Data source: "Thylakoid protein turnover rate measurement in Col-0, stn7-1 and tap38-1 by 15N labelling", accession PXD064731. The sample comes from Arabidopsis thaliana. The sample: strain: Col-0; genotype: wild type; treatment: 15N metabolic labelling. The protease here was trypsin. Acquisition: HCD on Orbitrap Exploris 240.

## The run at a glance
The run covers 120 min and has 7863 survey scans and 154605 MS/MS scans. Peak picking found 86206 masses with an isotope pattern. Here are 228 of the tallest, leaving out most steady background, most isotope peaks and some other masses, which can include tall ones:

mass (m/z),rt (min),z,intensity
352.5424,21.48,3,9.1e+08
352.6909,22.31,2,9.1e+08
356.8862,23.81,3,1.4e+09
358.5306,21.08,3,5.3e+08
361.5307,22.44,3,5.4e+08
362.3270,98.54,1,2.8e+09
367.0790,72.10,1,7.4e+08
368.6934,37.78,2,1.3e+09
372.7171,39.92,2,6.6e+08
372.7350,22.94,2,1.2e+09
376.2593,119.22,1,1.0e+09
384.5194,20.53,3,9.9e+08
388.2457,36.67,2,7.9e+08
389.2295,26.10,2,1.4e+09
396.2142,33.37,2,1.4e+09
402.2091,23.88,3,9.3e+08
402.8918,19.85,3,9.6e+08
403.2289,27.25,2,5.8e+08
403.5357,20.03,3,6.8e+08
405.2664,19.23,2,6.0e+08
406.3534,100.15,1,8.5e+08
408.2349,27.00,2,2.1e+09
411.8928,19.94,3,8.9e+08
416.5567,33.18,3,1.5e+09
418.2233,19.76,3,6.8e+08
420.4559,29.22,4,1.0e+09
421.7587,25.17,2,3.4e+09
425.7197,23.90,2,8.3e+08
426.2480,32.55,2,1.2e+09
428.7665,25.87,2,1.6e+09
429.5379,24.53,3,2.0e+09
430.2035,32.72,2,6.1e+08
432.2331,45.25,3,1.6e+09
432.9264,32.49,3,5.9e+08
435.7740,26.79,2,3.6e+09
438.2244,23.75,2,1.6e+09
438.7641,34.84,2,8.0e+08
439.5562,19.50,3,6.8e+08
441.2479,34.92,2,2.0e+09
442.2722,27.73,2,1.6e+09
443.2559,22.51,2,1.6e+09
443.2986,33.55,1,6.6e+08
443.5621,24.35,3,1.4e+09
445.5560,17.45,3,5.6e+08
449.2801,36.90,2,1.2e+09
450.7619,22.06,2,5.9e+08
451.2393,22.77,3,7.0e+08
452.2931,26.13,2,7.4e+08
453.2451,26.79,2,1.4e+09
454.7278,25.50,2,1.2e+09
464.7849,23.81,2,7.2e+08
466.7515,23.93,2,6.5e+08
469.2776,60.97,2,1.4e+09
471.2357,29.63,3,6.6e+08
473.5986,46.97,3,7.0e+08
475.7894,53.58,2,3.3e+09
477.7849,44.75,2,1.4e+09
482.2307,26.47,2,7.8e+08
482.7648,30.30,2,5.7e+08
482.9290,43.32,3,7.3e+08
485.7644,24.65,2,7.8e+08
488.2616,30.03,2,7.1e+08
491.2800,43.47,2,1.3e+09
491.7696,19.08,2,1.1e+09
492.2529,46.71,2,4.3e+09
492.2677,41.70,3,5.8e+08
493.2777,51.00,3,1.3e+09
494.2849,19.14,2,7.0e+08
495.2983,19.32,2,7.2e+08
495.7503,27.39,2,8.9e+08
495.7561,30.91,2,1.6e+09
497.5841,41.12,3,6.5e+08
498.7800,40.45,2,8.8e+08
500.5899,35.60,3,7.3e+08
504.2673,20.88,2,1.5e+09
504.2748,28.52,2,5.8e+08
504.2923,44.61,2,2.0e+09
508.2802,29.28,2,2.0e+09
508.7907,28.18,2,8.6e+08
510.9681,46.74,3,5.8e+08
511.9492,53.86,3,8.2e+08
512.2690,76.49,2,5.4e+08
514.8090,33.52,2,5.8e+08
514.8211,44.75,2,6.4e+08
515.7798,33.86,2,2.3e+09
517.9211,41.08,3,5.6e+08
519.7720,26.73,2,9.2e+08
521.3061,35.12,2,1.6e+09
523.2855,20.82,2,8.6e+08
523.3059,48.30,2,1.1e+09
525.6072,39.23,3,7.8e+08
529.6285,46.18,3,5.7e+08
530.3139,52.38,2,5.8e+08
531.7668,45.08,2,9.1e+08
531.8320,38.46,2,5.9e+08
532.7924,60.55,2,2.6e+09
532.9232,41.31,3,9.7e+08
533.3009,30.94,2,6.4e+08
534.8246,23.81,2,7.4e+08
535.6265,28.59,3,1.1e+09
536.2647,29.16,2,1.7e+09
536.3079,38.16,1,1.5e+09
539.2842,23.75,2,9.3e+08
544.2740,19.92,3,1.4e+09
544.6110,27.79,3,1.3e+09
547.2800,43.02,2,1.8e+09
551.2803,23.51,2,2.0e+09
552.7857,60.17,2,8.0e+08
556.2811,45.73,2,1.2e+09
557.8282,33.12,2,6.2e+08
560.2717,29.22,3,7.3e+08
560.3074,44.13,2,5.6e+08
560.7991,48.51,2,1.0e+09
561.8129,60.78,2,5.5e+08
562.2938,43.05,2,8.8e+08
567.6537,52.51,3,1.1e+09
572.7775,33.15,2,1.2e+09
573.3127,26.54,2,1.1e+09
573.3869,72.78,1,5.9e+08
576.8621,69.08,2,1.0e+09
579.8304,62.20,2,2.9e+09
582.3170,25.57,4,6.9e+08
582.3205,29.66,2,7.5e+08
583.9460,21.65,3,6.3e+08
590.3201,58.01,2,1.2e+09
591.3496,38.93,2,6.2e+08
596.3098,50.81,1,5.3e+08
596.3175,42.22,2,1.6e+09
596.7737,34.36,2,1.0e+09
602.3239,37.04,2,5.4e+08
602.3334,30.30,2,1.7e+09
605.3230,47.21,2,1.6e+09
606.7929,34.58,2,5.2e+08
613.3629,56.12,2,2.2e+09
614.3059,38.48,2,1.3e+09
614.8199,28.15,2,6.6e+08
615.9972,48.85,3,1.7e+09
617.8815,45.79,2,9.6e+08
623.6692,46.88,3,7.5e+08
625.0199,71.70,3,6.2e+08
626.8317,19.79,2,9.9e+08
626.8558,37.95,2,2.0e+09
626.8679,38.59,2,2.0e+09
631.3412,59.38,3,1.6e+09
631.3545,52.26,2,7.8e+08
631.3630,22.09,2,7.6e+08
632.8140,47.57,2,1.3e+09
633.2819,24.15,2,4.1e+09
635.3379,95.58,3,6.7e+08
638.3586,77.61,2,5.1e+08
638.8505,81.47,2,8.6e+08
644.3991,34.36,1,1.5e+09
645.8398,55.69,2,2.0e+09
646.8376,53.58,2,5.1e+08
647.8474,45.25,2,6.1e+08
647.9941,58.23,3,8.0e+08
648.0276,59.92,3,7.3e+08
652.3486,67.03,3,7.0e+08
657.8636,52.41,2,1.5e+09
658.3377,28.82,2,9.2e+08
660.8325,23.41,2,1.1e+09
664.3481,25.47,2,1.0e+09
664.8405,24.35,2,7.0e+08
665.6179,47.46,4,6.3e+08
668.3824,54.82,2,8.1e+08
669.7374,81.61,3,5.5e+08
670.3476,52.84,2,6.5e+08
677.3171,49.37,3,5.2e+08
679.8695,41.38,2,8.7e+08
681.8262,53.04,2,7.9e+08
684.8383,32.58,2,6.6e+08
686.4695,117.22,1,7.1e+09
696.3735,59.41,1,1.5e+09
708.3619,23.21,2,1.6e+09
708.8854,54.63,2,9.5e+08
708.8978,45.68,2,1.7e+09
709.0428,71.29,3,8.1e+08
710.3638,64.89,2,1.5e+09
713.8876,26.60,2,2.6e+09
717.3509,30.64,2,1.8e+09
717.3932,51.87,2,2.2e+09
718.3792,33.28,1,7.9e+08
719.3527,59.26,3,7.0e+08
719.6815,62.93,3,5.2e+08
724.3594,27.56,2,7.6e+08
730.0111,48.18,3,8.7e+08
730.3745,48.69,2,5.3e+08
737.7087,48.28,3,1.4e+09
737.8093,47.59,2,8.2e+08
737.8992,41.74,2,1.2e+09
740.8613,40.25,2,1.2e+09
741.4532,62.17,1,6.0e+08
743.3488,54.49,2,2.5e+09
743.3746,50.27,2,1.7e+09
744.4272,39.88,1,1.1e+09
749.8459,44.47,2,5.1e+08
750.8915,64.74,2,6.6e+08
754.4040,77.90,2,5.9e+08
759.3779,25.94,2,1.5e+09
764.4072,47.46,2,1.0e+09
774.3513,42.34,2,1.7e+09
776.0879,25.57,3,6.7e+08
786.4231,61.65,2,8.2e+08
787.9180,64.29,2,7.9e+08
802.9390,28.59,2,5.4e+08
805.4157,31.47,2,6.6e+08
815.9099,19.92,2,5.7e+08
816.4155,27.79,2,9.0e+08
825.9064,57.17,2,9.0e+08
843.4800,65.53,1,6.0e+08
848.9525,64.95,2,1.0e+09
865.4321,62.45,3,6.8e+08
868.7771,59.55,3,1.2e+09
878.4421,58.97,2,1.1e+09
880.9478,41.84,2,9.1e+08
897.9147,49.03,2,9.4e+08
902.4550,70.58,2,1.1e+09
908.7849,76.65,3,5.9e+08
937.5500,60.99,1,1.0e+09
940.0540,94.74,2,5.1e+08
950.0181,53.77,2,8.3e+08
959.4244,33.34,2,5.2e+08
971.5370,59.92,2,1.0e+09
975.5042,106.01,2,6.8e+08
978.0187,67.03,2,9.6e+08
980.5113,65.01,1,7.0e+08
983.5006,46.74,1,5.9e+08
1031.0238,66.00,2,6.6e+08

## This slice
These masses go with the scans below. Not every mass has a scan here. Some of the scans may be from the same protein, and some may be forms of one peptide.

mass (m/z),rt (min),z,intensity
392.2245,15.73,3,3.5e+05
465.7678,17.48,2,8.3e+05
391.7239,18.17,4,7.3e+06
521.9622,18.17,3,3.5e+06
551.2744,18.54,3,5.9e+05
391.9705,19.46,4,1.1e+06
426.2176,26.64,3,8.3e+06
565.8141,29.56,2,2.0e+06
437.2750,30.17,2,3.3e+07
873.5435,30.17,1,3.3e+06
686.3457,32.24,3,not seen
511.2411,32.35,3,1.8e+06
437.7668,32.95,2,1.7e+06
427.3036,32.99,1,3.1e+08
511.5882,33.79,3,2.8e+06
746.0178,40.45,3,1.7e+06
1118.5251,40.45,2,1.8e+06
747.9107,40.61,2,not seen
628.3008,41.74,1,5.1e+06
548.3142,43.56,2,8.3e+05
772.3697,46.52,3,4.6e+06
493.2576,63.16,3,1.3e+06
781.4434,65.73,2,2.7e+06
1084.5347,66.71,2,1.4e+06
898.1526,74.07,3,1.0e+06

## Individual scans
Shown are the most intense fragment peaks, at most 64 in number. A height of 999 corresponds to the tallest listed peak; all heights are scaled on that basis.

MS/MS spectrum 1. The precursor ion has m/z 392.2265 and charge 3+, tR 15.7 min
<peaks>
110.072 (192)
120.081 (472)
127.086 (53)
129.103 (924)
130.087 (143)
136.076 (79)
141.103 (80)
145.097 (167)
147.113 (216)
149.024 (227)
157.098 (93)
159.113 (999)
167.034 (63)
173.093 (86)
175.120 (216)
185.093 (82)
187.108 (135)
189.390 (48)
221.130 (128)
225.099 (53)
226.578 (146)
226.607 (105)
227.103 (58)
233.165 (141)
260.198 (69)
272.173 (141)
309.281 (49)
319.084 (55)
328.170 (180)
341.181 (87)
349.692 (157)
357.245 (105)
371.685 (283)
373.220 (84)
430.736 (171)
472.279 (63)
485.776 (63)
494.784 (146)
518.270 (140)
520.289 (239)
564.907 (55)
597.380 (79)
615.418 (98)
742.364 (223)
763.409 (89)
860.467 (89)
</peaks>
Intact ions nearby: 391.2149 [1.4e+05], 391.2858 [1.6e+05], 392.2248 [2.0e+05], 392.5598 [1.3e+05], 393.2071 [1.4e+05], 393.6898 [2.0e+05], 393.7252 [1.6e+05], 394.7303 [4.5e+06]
Fragment matches: 175.12 [y1], 272.17 [y2], 373.22 [y3], 520.29 [y4], 763.41 [y6], 860.47 [y7], 430.74 [y7(2+)], 494.78 [y8(2+)], 187.11 [b2], 485.78 [y8-18(2+)], 159.11 [a2], 341.18 [internal-KPD], 120.08 [immonium F]
Assignment: SVKPDKFTPR
How sure: 99%
Protein: hypothetical protein (At3g60810, A0A384LPW6)

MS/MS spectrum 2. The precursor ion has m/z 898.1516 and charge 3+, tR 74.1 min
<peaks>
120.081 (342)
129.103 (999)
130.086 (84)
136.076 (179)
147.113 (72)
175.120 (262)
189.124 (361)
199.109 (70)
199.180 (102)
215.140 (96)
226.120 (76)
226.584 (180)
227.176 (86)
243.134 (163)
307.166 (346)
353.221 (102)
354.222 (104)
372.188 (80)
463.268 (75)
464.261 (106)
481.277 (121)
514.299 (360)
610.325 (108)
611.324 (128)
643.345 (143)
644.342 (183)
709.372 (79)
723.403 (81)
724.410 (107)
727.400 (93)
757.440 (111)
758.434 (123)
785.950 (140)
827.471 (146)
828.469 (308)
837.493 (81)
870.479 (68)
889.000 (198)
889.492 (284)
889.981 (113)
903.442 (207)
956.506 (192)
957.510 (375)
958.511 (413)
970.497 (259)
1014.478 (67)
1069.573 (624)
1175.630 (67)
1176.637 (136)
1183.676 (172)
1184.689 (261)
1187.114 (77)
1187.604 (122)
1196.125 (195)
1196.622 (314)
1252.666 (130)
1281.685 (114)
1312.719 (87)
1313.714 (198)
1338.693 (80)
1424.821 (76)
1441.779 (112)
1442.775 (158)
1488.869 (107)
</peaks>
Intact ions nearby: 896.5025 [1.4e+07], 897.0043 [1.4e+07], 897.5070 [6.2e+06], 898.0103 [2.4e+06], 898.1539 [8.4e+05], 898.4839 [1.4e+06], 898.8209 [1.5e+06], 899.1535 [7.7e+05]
Fragment matches: 189.12 [y2], 354.22 [b4], 970.50 [b9], 1069.57 [b10], 1196.13 [b21(2+)], 1252.67 [b22(2+)], 1196.62 [y21-18(2+)], 1187.11 [b21-18(2+)], 1187.60 [b21-17(2+)], 226.12 [internal-GPA], 372.19 [internal-ENK], 120.08 [immonium F], 136.08 [immonium Y]
Assignment: KGPAPYNLEVPTYSFLEENKLLIG
How sure: 60%
Protein: Cytochrome b-c1 complex subunit Rieske-1, mitochondrial (UCR1-1, Q94JS0) (or a close relative), if the peptide is right

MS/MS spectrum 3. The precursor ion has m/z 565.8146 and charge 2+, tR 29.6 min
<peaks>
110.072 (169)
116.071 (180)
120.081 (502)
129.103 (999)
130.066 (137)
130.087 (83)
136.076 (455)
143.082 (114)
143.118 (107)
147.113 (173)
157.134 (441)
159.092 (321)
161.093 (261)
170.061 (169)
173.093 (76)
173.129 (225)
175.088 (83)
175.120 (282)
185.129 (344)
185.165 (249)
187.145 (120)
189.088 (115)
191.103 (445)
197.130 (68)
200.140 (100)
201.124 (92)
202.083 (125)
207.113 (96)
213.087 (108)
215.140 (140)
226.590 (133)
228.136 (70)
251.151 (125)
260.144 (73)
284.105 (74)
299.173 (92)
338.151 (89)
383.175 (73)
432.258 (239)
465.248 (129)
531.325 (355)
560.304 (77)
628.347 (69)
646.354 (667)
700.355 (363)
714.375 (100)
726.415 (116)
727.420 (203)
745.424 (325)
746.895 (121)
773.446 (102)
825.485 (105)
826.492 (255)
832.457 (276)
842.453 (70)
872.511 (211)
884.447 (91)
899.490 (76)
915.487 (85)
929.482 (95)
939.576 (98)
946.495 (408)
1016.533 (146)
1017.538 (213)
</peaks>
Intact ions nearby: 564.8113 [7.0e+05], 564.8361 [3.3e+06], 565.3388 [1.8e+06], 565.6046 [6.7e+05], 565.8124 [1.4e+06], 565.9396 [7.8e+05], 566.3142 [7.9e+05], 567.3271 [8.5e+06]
Fragment matches: 175.12 [y1], 432.26 [y4], 531.33 [y5], 646.35 [y6], 745.42 [y7], 832.46 [y8], 946.50 [y9], 1017.54 [y10], 185.13 [b2], 299.17 [b3], 628.35 [y6-18], 157.13 [a2]
Assignment: LANSVDVGSLR
How sure: 99%
Protein: Cytochrome b-c1 complex subunit Rieske-1, mitochondrial (UCR1-1, Q94JS0) (or a close relative)

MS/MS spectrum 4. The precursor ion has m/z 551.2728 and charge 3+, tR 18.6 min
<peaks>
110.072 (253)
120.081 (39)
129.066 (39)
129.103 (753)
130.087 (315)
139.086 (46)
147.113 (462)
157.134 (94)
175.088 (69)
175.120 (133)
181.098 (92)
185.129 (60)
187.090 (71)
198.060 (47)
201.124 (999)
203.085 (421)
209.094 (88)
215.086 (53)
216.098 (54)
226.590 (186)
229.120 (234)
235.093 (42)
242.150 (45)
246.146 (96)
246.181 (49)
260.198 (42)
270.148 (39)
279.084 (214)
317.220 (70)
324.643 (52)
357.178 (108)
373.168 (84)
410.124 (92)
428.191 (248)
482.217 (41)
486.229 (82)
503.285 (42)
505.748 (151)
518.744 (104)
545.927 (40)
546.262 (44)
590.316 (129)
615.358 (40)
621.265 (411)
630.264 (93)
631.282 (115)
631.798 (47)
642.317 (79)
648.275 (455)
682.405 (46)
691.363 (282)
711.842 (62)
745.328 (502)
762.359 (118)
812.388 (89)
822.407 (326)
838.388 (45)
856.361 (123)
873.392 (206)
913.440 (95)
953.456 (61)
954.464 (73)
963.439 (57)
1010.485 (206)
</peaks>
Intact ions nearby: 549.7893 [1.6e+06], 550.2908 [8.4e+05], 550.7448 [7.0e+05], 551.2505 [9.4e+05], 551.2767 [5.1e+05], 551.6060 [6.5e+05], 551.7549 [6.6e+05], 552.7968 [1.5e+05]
Fragment matches: 147.11 [y1], 260.20 [y2], 812.39 [y6], 913.44 [y7], 1010.49 [y8], 505.75 [y8(2+)], 711.84 [y12(2+)], 762.36 [y13(2+)], 642.32 [b6], 631.28 [b11(2+)], 129.10 [y1-18], 130.09 [y1-17], 822.41 [b8-18], 110.07 [immonium H]
Assignment: KTTSSHPTYEEMIK
How sure: 99%
Protein: Histone H1.2 (At2g30620, P26569)
Probable co-eluting peptide: MM[Oxidation]MTSGEAVK, 2+, precursor 550.74. Ions: 246.18 [y2], 279.08 [b2], 317.22 [y3], 410.12 [b3], 503.29 [y5], 590.32 [y6], 691.36 [y7]

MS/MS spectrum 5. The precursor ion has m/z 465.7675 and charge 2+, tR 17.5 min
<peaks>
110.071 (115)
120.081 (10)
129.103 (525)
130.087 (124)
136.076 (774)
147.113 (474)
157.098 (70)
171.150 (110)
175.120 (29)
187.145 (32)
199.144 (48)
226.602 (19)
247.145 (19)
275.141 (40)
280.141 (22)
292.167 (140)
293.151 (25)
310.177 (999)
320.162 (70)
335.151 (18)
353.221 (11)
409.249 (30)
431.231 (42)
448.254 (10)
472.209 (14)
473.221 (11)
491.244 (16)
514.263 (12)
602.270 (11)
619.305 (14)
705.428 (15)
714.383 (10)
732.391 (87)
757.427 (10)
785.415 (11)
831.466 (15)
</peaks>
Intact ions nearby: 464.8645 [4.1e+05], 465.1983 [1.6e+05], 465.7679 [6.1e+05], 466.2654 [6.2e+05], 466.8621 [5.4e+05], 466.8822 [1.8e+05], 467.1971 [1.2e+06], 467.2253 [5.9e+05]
Fragment matches: 147.11 [y1], 491.24 [y5], 619.31 [y6], 732.39 [y7], 831.47 [y8], 199.14 [b2], 129.10 [y1-18], 130.09 [y1-17], 714.38 [y7-18], 171.15 [a2]
Assignment: VVLQEGTGK
How sure: 99%
Protein: Small ribosomal subunit protein uS9c (RPS9, Q9XJ27)

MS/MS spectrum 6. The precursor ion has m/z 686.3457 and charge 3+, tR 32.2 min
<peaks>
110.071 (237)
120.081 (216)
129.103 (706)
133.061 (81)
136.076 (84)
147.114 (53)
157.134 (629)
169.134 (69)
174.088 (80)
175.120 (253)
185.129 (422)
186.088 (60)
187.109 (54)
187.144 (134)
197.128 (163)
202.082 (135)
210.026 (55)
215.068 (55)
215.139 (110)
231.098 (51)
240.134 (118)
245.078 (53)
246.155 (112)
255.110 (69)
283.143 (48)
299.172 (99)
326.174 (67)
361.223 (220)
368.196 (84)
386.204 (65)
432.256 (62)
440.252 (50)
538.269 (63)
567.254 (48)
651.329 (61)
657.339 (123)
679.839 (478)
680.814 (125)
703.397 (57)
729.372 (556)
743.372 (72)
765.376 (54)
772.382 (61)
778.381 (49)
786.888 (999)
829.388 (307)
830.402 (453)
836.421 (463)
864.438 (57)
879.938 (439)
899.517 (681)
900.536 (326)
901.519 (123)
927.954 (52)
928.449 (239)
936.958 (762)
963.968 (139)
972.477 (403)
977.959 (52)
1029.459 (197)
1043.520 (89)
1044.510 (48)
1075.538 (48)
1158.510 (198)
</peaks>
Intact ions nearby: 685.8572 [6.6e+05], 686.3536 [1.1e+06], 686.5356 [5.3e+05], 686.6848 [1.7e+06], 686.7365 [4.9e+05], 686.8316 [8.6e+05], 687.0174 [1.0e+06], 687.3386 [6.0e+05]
Against scan 3, this peptide measures about 926.40 Da heavier. Recurring here: scan 3's b2, b3 and y1.
Fragment matches: 175.12 [y1], 361.22 [y3], 830.40 [y7], 651.33 [y11(2+)], 679.84 [y12(2+)], 729.37 [y13(2+)], 786.89 [y14(2+)], 836.42 [y15(2+)], 879.94 [y16(2+)], 936.96 [y17(2+)], 972.48 [y18(2+)], 185.13 [b2], 299.17 [b3], 386.20 [b4], 927.95 [y17-18(2+)], 928.45 [y17-17(2+)], 963.97 [y18-17(2+)], 368.20 [b4-18], 157.13 [a2], 174.09 [internal-NS-28], 186.09 [internal-AN], 187.11 [internal-SV], 202.08 [internal-NS], 245.08 [internal-ED]
Assignment: LANSVDVGSLRDPQEDSVR
How sure: 99%
Protein: Cytochrome b-c1 complex subunit Rieske-1, mitochondrial (UCR1-1, Q94JS0) (or a close relative)
Probable co-eluting peptide: LTEEAGDYTAFR, 2+, precursor 686.83. Ions: 215.14 [b2], 657.34 [y5], 829.39 [y7], 1029.46 [y9], 1158.51 [y10]

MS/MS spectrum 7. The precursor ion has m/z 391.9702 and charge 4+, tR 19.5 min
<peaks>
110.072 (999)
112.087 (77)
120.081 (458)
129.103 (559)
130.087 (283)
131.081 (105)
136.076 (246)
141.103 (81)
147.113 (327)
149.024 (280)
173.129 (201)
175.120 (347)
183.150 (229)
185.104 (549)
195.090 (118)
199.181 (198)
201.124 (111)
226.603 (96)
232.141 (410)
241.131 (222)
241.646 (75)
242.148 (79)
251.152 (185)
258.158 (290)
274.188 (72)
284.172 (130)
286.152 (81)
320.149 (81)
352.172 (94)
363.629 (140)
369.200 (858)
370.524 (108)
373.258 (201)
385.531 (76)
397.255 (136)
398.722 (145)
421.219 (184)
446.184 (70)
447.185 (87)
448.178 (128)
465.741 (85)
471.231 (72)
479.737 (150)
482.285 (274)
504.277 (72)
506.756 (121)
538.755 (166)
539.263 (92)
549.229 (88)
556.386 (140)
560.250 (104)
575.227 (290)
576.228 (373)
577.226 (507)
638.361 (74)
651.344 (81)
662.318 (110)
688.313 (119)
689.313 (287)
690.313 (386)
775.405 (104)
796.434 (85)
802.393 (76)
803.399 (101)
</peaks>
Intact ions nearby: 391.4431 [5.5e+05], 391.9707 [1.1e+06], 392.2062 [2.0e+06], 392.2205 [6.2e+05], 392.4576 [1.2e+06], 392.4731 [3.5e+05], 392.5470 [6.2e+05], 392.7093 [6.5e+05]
Fragment matches: no assignments
Assignment: not identified

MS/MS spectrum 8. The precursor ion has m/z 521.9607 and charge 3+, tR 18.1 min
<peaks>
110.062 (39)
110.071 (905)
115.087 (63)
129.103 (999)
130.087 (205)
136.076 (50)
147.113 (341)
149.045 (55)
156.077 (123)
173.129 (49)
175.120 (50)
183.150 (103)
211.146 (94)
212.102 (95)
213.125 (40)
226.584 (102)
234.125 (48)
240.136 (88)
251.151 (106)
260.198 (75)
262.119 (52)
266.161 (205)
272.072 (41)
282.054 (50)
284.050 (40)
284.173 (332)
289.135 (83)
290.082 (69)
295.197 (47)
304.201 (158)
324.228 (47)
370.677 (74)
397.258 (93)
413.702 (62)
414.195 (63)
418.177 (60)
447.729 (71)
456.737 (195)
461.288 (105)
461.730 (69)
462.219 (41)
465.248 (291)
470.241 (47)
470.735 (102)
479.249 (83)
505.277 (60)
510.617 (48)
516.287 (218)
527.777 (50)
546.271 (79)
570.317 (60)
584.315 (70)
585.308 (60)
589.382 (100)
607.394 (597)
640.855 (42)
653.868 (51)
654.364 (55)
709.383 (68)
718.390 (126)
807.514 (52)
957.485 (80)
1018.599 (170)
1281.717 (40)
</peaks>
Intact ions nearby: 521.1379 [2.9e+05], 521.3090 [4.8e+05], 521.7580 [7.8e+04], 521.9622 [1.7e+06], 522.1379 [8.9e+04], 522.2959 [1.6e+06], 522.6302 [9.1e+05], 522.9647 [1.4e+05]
Fragment matches: 147.11 [y1], 284.17 [y2], 397.26 [y3], 607.39 [y5], 304.20 [y5(2+)], 807.51 [y7], 461.29 [y8(2+)], 1018.60 [y9], 653.87 [y11(2+)], 718.39 [y12(2+)], 418.18 [b3], 546.27 [b4], 957.49 [b8], 479.25 [b8(2+)], 527.78 [b9(2+)], 584.32 [b10(2+)], 640.86 [b11(2+)], 709.38 [b12(2+)], 129.10 [y1-18], 130.09 [y1-17], 266.16 [y2-18], 240.14 [b2-18], 370.68 [b6-17(2+)], 413.70 [b7-18(2+)], 414.20 [b7-17(2+)], 470.24 [b8-18(2+)], 470.74 [b8-17(2+)], 516.29 [precursor-17(3+)], 183.15 [internal-LP-28], 211.15 [internal-LP], 212.10 [internal-PN], 251.15 [internal-LH], 272.07 [internal-EC[Carbamidomethyl]-18], 289.14 [internal-C[Carbamidomethyl]K], 290.08 [internal-EC[Carbamidomethyl]], 324.23 [internal-LPI], 110.07 [immonium H]
Assignment: KEC[Carbamidomethyl]KPNSLPILHK
How sure: 99%
Protein: Large ribosomal subunit protein uL24c (RPL24, P92959)

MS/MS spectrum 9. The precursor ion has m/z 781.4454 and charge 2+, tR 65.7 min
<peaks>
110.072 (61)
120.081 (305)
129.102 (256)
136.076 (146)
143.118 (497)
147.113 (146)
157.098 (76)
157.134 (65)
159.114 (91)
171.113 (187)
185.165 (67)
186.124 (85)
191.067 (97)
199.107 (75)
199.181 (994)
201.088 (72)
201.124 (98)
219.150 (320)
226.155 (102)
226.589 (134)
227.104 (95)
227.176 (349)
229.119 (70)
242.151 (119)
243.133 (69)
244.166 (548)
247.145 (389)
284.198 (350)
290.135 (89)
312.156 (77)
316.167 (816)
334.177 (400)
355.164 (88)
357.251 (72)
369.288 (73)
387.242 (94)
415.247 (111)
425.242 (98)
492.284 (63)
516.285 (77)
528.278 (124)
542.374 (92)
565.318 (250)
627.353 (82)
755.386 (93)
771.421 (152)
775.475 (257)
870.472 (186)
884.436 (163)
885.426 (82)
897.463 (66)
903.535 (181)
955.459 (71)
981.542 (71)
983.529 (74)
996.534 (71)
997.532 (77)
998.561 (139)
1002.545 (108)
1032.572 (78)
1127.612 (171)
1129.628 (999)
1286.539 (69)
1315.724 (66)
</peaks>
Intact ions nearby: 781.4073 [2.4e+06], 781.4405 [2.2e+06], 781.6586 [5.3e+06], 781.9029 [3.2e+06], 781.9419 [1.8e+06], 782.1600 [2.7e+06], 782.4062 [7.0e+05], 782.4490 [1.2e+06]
Fragment matches: 147.11 [y1], 775.48 [y7], 903.54 [y9], 1032.57 [y10], 1129.63 [y11], 565.32 [y11(2+)], 1315.72 [y13], 247.15 [b2], 334.18 [b3], 129.10 [y1-18], 415.25 [y8-17(2+)], 316.17 [b3-18], 219.15 [a2], 284.20 [internal-AVL], 355.16 [internal-PEGA], 516.29 [internal-PFTAV], 120.08 [immonium F]
Assignment: VFSVPEGAPFTAVLK
How sure: 90%
Protein: Ubiquitin-fold modifier 1 (At1g77710, Q9CA23)

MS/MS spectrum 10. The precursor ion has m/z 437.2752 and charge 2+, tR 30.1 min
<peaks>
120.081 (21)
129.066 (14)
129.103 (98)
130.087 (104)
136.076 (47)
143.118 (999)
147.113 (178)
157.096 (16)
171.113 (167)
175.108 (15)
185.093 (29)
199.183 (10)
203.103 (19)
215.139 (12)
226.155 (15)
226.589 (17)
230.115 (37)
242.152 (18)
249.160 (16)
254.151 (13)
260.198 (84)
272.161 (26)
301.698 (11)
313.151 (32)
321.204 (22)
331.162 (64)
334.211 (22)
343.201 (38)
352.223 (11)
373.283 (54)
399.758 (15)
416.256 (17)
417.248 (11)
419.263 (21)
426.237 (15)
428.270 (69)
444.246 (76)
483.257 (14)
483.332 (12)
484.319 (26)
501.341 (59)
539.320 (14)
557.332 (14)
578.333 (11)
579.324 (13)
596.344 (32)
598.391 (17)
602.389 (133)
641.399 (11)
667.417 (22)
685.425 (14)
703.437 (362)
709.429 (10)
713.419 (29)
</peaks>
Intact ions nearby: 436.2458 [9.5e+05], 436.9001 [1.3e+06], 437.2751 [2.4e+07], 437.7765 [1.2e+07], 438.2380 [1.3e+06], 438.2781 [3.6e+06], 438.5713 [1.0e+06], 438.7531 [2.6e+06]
Fragment matches: 147.11 [y1], 260.20 [y2], 373.28 [y3], 501.34 [y4], 602.39 [y5], 301.70 [y5(2+)], 703.44 [y6], 352.22 [y6(2+)], 171.11 [b2], 272.16 [b3], 129.10 [y1-18], 130.09 [y1-17], 483.33 [y4-18], 484.32 [y4-17], 685.43 [y6-18], 399.76 [y7-18(2+)], 254.15 [b3-18], 483.26 [b5-18], 596.34 [b6-18], 709.43 [b7-18], 143.12 [a2], 428.27 [precursor-18(2+)], 175.11 [internal-TT-28], 185.09 [internal-TT-18], 203.10 [internal-TT], 215.14 [internal-LT], 230.12 [internal-TQ], 242.15 [internal-QL], 313.15 [internal-TTQ-18], 331.16 [internal-TTQ], 343.20 [internal-TQL], 444.25 [internal-LTTQ]
Assignment: GLTTQLLK
How sure: 99%
Protein: Large ribosomal subunit protein bL17c (RPL17, Q9M385)

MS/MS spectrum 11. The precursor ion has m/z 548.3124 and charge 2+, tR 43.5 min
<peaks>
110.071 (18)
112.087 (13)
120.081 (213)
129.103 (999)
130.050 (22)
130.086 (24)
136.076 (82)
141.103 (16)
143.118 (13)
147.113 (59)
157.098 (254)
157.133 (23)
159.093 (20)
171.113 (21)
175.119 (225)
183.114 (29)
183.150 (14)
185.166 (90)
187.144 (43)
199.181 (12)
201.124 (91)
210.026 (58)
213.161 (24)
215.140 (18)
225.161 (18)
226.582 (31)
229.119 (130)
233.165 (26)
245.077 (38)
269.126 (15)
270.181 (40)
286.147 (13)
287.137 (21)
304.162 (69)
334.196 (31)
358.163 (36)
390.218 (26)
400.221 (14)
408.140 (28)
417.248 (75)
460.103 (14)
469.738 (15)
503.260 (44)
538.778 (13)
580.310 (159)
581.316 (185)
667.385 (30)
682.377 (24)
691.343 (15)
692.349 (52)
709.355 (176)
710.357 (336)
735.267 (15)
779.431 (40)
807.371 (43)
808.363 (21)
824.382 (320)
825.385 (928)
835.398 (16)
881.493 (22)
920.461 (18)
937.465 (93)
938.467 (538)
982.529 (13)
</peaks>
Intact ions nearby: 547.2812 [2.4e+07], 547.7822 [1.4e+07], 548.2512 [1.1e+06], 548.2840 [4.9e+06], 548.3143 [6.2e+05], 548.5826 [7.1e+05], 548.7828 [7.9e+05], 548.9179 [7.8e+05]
Fragment matches: 147.11 [y1], 881.49 [y7], 982.53 [y8], 215.14 [b2], 129.10 [y1-18], 130.09 [y1-17], 187.14 [a2], 120.08 [immonium F]
Assignment: LTQQFFALK
How sure: 50%
Protein: Mitogen-activated protein kinase kinase 1 (MKK1, Q94A06), if the peptide is right

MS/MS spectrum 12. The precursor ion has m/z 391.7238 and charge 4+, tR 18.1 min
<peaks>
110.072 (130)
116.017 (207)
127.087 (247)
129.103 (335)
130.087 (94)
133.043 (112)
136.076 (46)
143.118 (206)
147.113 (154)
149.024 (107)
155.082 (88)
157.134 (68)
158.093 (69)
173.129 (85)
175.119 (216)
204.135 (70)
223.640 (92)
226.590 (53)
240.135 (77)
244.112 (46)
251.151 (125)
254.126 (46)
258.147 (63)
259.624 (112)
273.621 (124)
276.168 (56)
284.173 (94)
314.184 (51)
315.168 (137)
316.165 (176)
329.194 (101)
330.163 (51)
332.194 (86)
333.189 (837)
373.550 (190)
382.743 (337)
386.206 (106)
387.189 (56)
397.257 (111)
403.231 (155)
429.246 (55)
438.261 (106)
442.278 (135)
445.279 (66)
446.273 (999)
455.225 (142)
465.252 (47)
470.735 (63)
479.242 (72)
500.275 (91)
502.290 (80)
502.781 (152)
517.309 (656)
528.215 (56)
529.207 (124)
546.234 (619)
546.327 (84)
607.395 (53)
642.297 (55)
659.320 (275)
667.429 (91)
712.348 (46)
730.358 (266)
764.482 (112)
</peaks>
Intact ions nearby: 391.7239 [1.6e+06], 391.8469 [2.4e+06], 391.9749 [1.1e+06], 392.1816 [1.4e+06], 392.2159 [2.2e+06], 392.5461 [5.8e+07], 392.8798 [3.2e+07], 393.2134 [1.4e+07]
Same neutral mass as scan 8, at another charge and at about the same time. Recurring here: scan 8's b8(2+), y1, y2, y3 and y5.
Fragment matches: 147.11 [y1], 284.17 [y2], 397.26 [y3], 607.40 [y5], 258.15 [b2], 479.24 [b8(2+)], 129.10 [y1-18], 130.09 [y1-17], 240.14 [b2-18], 470.74 [b8-17(2+)], 110.07 [immonium H], 133.04 [immonium C(cam)]
Assignment: KEC[Carbamidomethyl]KPNSLPILHK
How sure: 90%
Protein: Large ribosomal subunit protein uL24c (RPL24, P92959)
Probable co-eluting peptide: KEQC[Carbamidomethyl]LALGTR, 3+, precursor 392.55. Ions: 175.12 [y1], 276.17 [y2], 333.19 [y3], 386.21 [b3], 446.27 [y4], 517.31 [y5], 546.23 [b4], 659.32 [b5], 730.36 [b6]

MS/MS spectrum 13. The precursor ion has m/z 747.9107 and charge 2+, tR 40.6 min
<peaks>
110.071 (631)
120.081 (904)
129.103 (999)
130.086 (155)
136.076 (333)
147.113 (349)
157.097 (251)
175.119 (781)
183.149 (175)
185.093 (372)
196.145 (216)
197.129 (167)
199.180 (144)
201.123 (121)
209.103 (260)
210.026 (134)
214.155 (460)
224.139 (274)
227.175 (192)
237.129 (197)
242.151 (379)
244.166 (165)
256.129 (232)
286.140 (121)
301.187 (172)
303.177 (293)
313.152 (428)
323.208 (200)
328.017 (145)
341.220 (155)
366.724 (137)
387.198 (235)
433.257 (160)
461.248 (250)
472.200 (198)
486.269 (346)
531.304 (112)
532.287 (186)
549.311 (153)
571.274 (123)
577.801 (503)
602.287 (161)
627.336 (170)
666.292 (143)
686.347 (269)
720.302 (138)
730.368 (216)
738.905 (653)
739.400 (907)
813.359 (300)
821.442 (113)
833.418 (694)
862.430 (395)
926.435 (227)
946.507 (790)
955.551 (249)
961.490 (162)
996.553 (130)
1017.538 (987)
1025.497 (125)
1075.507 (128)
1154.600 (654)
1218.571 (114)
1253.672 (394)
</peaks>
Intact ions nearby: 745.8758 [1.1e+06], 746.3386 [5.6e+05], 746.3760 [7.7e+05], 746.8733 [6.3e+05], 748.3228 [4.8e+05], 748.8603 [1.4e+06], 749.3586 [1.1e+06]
Fragment matches: 175.12 [y1], 387.20 [y3], 486.27 [y4], 686.35 [y6], 833.42 [y7], 946.51 [y8], 1017.54 [y9], 1154.60 [y10], 577.80 [y10(2+)], 1253.67 [y11], 627.34 [y11(2+)], 242.15 [b2], 341.22 [b3], 549.31 [b5], 224.14 [b2-18], 323.21 [b3-18], 461.25 [b4-17], 531.30 [b5-18], 532.29 [b5-17], 214.16 [a2], 738.91 [precursor-18(2+)], 739.40 [precursor-17(2+)], 197.13 [internal-VP], 209.10 [internal-HA], 110.07 [immonium H], 120.08 [immonium F]
Assignment: QIVHALFAEVPDR
How sure: 99%
Protein: Large ribosomal subunit protein bL17c (RPL17, Q9M385)
Probable co-eluting peptide: SPTGEVIFGGETM[Oxidation]R, 2+, precursor 748.86. Ions: 185.09 [b2], 286.14 [b3], 571.27 [b6], 666.29 [y6], 813.36 [y7]

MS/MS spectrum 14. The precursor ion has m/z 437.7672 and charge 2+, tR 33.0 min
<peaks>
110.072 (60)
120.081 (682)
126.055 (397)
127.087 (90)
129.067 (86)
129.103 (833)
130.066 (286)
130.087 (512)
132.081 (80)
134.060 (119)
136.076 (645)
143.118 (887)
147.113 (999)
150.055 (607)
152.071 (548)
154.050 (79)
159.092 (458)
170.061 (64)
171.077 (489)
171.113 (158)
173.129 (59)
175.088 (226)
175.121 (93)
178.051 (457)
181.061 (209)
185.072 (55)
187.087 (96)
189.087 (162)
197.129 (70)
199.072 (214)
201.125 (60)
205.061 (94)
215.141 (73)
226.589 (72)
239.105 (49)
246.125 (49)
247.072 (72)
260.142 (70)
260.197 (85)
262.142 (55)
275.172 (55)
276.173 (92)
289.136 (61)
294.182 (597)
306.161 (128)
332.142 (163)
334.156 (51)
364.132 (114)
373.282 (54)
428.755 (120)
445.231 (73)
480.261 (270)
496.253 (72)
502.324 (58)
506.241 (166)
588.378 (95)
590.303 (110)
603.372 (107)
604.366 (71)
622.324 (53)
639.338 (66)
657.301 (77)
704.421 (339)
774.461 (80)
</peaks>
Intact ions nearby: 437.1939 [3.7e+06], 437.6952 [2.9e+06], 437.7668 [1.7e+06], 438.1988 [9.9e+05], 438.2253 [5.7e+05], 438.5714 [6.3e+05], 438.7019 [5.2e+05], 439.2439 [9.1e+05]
Compared with scan 10, this peptide measures about 0.98 Da heavier. The peaks in common include scan 10's b2, y1, y2 and y3. Moved by the same mass: that scan's y4 to 502.32, y5 to 603.37, y6 to 704.42.
Fragment matches: 147.11 [y1], 260.20 [y2], 373.28 [y3], 502.32 [y4], 603.37 [y5], 704.42 [y6], 171.11 [b2], 129.10 [y1-18], 130.09 [y1-17], 143.12 [a2], 445.23 [internal-LTTQ[Deamidated]]
Assignment: GLTTQ[Deamidated]LLK
How sure: 99%
Protein: Large ribosomal subunit protein bL17c (RPL17, Q9M385)

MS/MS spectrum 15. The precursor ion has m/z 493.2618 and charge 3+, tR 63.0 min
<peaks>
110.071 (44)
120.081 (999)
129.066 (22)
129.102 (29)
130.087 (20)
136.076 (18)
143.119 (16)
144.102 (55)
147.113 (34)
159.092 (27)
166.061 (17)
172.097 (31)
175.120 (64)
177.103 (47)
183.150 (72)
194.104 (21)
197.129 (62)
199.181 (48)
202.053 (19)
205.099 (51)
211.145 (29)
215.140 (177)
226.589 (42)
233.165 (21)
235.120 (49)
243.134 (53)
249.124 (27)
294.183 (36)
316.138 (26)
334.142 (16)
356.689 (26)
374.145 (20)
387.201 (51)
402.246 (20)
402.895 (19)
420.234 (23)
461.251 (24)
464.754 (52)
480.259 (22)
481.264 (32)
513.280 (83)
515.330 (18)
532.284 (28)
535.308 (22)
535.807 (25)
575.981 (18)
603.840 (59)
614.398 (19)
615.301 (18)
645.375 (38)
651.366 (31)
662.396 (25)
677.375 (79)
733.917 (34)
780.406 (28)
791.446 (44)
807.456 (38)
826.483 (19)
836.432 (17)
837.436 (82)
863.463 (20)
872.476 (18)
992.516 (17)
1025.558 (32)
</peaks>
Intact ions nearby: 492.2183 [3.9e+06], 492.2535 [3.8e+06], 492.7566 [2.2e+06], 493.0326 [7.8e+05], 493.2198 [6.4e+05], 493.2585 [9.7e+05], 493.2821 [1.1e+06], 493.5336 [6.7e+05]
Fragment matches: 175.12 [y1], 387.20 [y3], 194.10 [y3(2+)], 615.30 [y5], 461.25 [b4], 532.28 [b5], 645.38 [b6], 863.46 [b8], 992.52 [b9], 235.12 [y4-17(2+)], 464.75 [y8-18(2+)], 197.13 [a2], 110.07 [immonium H], 120.08 [immonium F]
Assignment: [Gln->pyro-Glu]-QIVHALFAEVPDR
How sure: 40%
Protein: Large ribosomal subunit protein bL17c (RPL17, Q9M385), if the peptide is right
Probable co-eluting peptide: EIPLPHEFILNR, 3+, precursor 493.28. Ions: 243.13 [b2], 402.25 [y3], 515.33 [y4], 662.40 [y5], 1025.56 [y8]

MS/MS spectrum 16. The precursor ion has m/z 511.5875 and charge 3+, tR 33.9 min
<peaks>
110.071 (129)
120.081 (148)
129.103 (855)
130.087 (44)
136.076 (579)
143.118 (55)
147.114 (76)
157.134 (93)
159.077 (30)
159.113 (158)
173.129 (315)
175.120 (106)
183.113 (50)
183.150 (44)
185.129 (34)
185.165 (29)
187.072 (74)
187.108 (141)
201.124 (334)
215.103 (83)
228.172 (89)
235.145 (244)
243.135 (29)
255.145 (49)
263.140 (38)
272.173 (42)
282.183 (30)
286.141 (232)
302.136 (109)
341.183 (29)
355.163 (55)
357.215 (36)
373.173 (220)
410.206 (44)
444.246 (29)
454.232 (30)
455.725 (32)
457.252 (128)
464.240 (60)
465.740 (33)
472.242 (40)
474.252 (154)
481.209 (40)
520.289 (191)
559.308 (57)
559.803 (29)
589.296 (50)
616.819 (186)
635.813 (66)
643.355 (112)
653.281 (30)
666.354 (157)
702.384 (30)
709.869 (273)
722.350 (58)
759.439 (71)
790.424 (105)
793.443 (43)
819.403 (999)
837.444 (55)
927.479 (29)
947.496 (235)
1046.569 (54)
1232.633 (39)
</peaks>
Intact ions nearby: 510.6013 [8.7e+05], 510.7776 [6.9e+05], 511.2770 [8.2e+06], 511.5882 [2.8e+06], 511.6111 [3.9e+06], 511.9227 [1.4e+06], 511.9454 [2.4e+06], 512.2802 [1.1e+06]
Fragment matches: 175.12 [y1], 457.25 [y4], 643.36 [y6], 790.42 [y7], 927.48 [y8], 464.24 [y8(2+)], 635.81 [y11(2+)], 263.14 [b2], 455.73 [y8-17(2+)], 235.15 [a2], 481.21 [internal-DVEH], 110.07 [immonium H], 120.08 [immonium F], 136.08 [immonium Y]
Assignment: YVDVEHFSVPQGR
How sure: 99%
Protein: Protein DUF642 L-GALACTONO-1,4-LACTONE-RESPONSIVE GENE 2 (DGR2, Q94F20) (or a close relative)

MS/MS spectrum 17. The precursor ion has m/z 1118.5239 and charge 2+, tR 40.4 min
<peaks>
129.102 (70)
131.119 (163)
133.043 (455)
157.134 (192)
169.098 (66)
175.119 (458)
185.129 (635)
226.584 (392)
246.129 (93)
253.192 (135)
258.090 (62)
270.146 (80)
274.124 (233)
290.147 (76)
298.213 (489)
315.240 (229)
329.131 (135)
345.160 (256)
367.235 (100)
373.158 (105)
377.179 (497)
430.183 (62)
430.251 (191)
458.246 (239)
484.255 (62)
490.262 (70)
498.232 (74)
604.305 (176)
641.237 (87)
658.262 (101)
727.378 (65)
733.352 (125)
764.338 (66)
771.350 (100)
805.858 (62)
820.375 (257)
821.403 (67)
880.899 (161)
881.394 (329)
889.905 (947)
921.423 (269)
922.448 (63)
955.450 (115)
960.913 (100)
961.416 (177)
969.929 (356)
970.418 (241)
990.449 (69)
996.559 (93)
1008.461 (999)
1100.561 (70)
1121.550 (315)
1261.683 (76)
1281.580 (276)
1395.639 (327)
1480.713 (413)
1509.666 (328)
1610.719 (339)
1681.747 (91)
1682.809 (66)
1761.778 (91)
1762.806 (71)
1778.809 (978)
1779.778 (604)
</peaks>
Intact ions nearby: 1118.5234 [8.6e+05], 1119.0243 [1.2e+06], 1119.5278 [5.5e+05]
Fragment matches: 175.12 [y1], 290.15 [y2], 377.18 [y3], 490.26 [y4], 604.31 [y5], 733.35 [y6], 820.38 [y7], 921.42 [y8], 1008.46 [y9], 1121.55 [y10], 1281.58 [y11], 1395.64 [y12], 1509.67 [y13], 1610.72 [y14], 805.86 [y14(2+)], 1681.75 [y15], 1778.81 [y16], 889.91 [y16(2+)], 969.93 [y17(2+)], 185.13 [b2], 298.21 [b3], 458.25 [b4], 727.38 [b7], 990.45 [y9-18], 1761.78 [y16-17], 880.90 [y16-18(2+)], 881.39 [y16-17(2+)], 960.91 [y17-18(2+)], 961.42 [y17-17(2+)], 157.13 [a2], 430.25 [a4], 169.10 [internal-PA], 246.13 [internal-LC[Carbamidomethyl]-28], 258.09 [internal-C[Carbamidomethyl]P], 270.15 [internal-PAT], 274.12 [internal-LC[Carbamidomethyl]], 329.13 [internal-C[Carbamidomethyl]PA], 345.16 [internal-ALC[Carbamidomethyl]], 498.23 [internal-PATNN], 658.26 [internal-PATNNC[Carbamidomethyl]], 133.04 [immonium C(cam)]
Assignment: LALC[Carbamidomethyl]PATNNC[Carbamidomethyl]ISTSENISDR
How sure: 99%
Protein: hypothetical protein (At3g60810, A0A384LPW6)

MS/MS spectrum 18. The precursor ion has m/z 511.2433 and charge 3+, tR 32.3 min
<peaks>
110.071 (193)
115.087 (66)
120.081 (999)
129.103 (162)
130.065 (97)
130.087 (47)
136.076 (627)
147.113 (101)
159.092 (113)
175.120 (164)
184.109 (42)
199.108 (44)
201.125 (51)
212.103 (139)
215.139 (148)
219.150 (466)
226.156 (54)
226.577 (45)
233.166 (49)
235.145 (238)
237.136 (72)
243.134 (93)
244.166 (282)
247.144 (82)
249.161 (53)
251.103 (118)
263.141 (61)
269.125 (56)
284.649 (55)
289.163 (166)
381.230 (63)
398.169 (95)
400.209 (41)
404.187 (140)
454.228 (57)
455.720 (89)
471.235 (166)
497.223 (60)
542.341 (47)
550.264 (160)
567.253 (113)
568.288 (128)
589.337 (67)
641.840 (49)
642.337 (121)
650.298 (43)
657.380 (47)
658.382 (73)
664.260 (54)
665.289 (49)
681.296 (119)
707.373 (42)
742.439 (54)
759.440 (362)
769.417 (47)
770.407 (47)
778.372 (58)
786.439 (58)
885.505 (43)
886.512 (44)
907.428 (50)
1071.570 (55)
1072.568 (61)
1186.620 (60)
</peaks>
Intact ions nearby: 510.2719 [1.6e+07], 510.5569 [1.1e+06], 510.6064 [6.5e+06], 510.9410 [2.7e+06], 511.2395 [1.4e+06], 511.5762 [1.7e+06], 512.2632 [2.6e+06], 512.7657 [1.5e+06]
Fragment matches: 175.12 [y1], 289.16 [y3], 404.19 [y4], 567.25 [y5], 681.30 [y6], 237.14 [b2], 471.24 [b4], 568.29 [b5], 284.65 [b5(2+)], 110.07 [immonium H], 136.08 [immonium Y], 159.09 [immonium W]
Assignment: VHYAPPWNYN[Deamidated]GGR
How sure: 99%
Protein: hypothetical protein (At3g60810, A0A384LPW6)

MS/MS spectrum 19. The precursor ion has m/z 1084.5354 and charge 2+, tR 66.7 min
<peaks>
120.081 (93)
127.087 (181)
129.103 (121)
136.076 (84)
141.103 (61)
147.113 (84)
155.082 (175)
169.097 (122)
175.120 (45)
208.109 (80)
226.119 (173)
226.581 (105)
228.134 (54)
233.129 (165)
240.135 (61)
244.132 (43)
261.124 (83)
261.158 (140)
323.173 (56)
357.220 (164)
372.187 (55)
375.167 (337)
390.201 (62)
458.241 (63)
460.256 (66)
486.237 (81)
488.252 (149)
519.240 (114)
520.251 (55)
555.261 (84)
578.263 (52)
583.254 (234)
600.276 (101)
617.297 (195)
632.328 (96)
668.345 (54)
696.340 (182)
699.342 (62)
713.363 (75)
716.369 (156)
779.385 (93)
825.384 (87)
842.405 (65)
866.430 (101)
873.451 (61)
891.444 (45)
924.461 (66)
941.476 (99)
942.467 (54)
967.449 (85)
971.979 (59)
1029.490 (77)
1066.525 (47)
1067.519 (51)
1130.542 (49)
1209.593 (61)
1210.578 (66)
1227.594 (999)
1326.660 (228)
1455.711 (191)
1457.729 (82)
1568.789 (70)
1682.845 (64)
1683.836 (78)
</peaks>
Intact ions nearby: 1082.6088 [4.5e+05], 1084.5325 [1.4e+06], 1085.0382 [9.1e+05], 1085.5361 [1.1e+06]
Fragment matches: 147.11 [y1], 261.16 [y2], 390.20 [y3], 519.24 [y4], 632.33 [y5], 866.43 [y7], 1029.49 [y8], 1130.54 [y9], 1227.59 [y10], 1326.66 [y11], 1455.71 [y12], 1568.79 [y13], 1682.85 [y14], 971.98 [y16(2+)], 155.08 [b2], 226.12 [b3], 323.17 [b4], 486.24 [b5], 600.28 [b6], 713.36 [b7], 842.41 [b8], 941.48 [b9], 129.10 [y1-18], 244.13 [y2-17], 372.19 [y3-18], 1209.59 [y10-18], 1210.58 [y10-17], 208.11 [b3-18], 583.25 [b6-17], 696.34 [b7-17], 825.38 [b8-17], 127.09 [a2], 458.24 [a5], 141.10 [internal-PA-28], 169.10 [internal-PA], 228.13 [internal-NL], 233.13 [internal-PY-28], 261.12 [internal-PY], 375.17 [internal-PYN], 488.25 [internal-PYNL], 617.30 [internal-PYNLE], 120.08 [immonium F], 136.08 [immonium Y], 1683.84 [y14 M+1]
Assignment: GPAPYNLEVPTYSFLEENK
How sure: 99%
Protein: Cytochrome b-c1 complex subunit Rieske-1, mitochondrial (UCR1-1, Q94JS0) (or a close relative)

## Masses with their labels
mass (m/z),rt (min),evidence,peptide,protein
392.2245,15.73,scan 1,SVKPDKFTPR,hypothetical protein (A0A384LPW6)
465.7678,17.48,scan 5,VVLQEGTGK,RPS9
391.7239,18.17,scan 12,KEC[Carbamidomethyl]KPNSLPILHK,RPL24
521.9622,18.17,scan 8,KEC[Carbamidomethyl]KPNSLPILHK,RPL24
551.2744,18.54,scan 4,KTTSSHPTYEEMIK,At2g30620
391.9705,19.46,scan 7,unknown,-
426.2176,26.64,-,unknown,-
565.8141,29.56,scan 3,LANSVDVGSLR,UCR1-1 (or a close relative)
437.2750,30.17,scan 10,GLTTQLLK,RPL17
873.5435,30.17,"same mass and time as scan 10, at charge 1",GLTTQLLK,RPL17
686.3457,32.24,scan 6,LANSVDVGSLRDPQEDSVR,UCR1-1 (or a close relative)
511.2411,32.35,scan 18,VHYAPPWNYN[Deamidated]GGR,hypothetical protein (A0A384LPW6)
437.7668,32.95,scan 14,GLTTQ[Deamidated]LLK,RPL17
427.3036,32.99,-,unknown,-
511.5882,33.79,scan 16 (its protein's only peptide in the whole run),YVDVEHFSVPQGR,DGR2 (or a close relative) (rests on one peptide)
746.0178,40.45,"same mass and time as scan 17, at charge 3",LALC[Carbamidomethyl]PATNNC[Carbamidomethyl]ISTSENISDR,hypothetical protein (A0A384LPW6)
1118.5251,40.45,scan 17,LALC[Carbamidomethyl]PATNNC[Carbamidomethyl]ISTSENISDR,hypothetical protein (A0A384LPW6)
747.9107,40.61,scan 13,QIVHALFAEVPDR,RPL17
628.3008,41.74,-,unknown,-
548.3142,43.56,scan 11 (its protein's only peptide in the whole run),LTQQFFALK (uncertain),"MKK1, if the peptide is right (rests on one peptide)"
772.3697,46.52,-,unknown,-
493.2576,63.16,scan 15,[Gln->pyro-Glu]-QIVHALFAEVPDR (only a guess),"RPL17, if the peptide is right"
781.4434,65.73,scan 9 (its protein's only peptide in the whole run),VFSVPEGAPFTAVLK,At1g77710 (rests on one peptide)
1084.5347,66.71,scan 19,GPAPYNLEVPTYSFLEENK,UCR1-1 (or a close relative)
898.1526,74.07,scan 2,KGPAPYNLEVPTYSFLEENKLLIG (uncertain),"UCR1-1 (or a close relative), if the peptide is right"

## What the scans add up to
- Scans 1, 17 and 18: 3 peptides of hypothetical protein (At3g60810, A0A384LPW6). These scans cover residues 80-112 and 131-140 of its 214 residues.
- Scans 3, 6 and 19: 3 peptides of Cytochrome b-c1 complex subunit Rieske-1, mitochondrial (UCR1-1, Q94JS0). These scans cover residues 184-202 and 250-268 of its 272 residues. Each could also come from a close relative. Scan 2 may belong here too.
- Scans 10, 13 and 14: 2 peptides of Large ribosomal subunit protein bL17c (RPL17, Q9M385). These scans cover residues 118-125 and 169-181 of its 211 residues. Scan 15 may belong here too.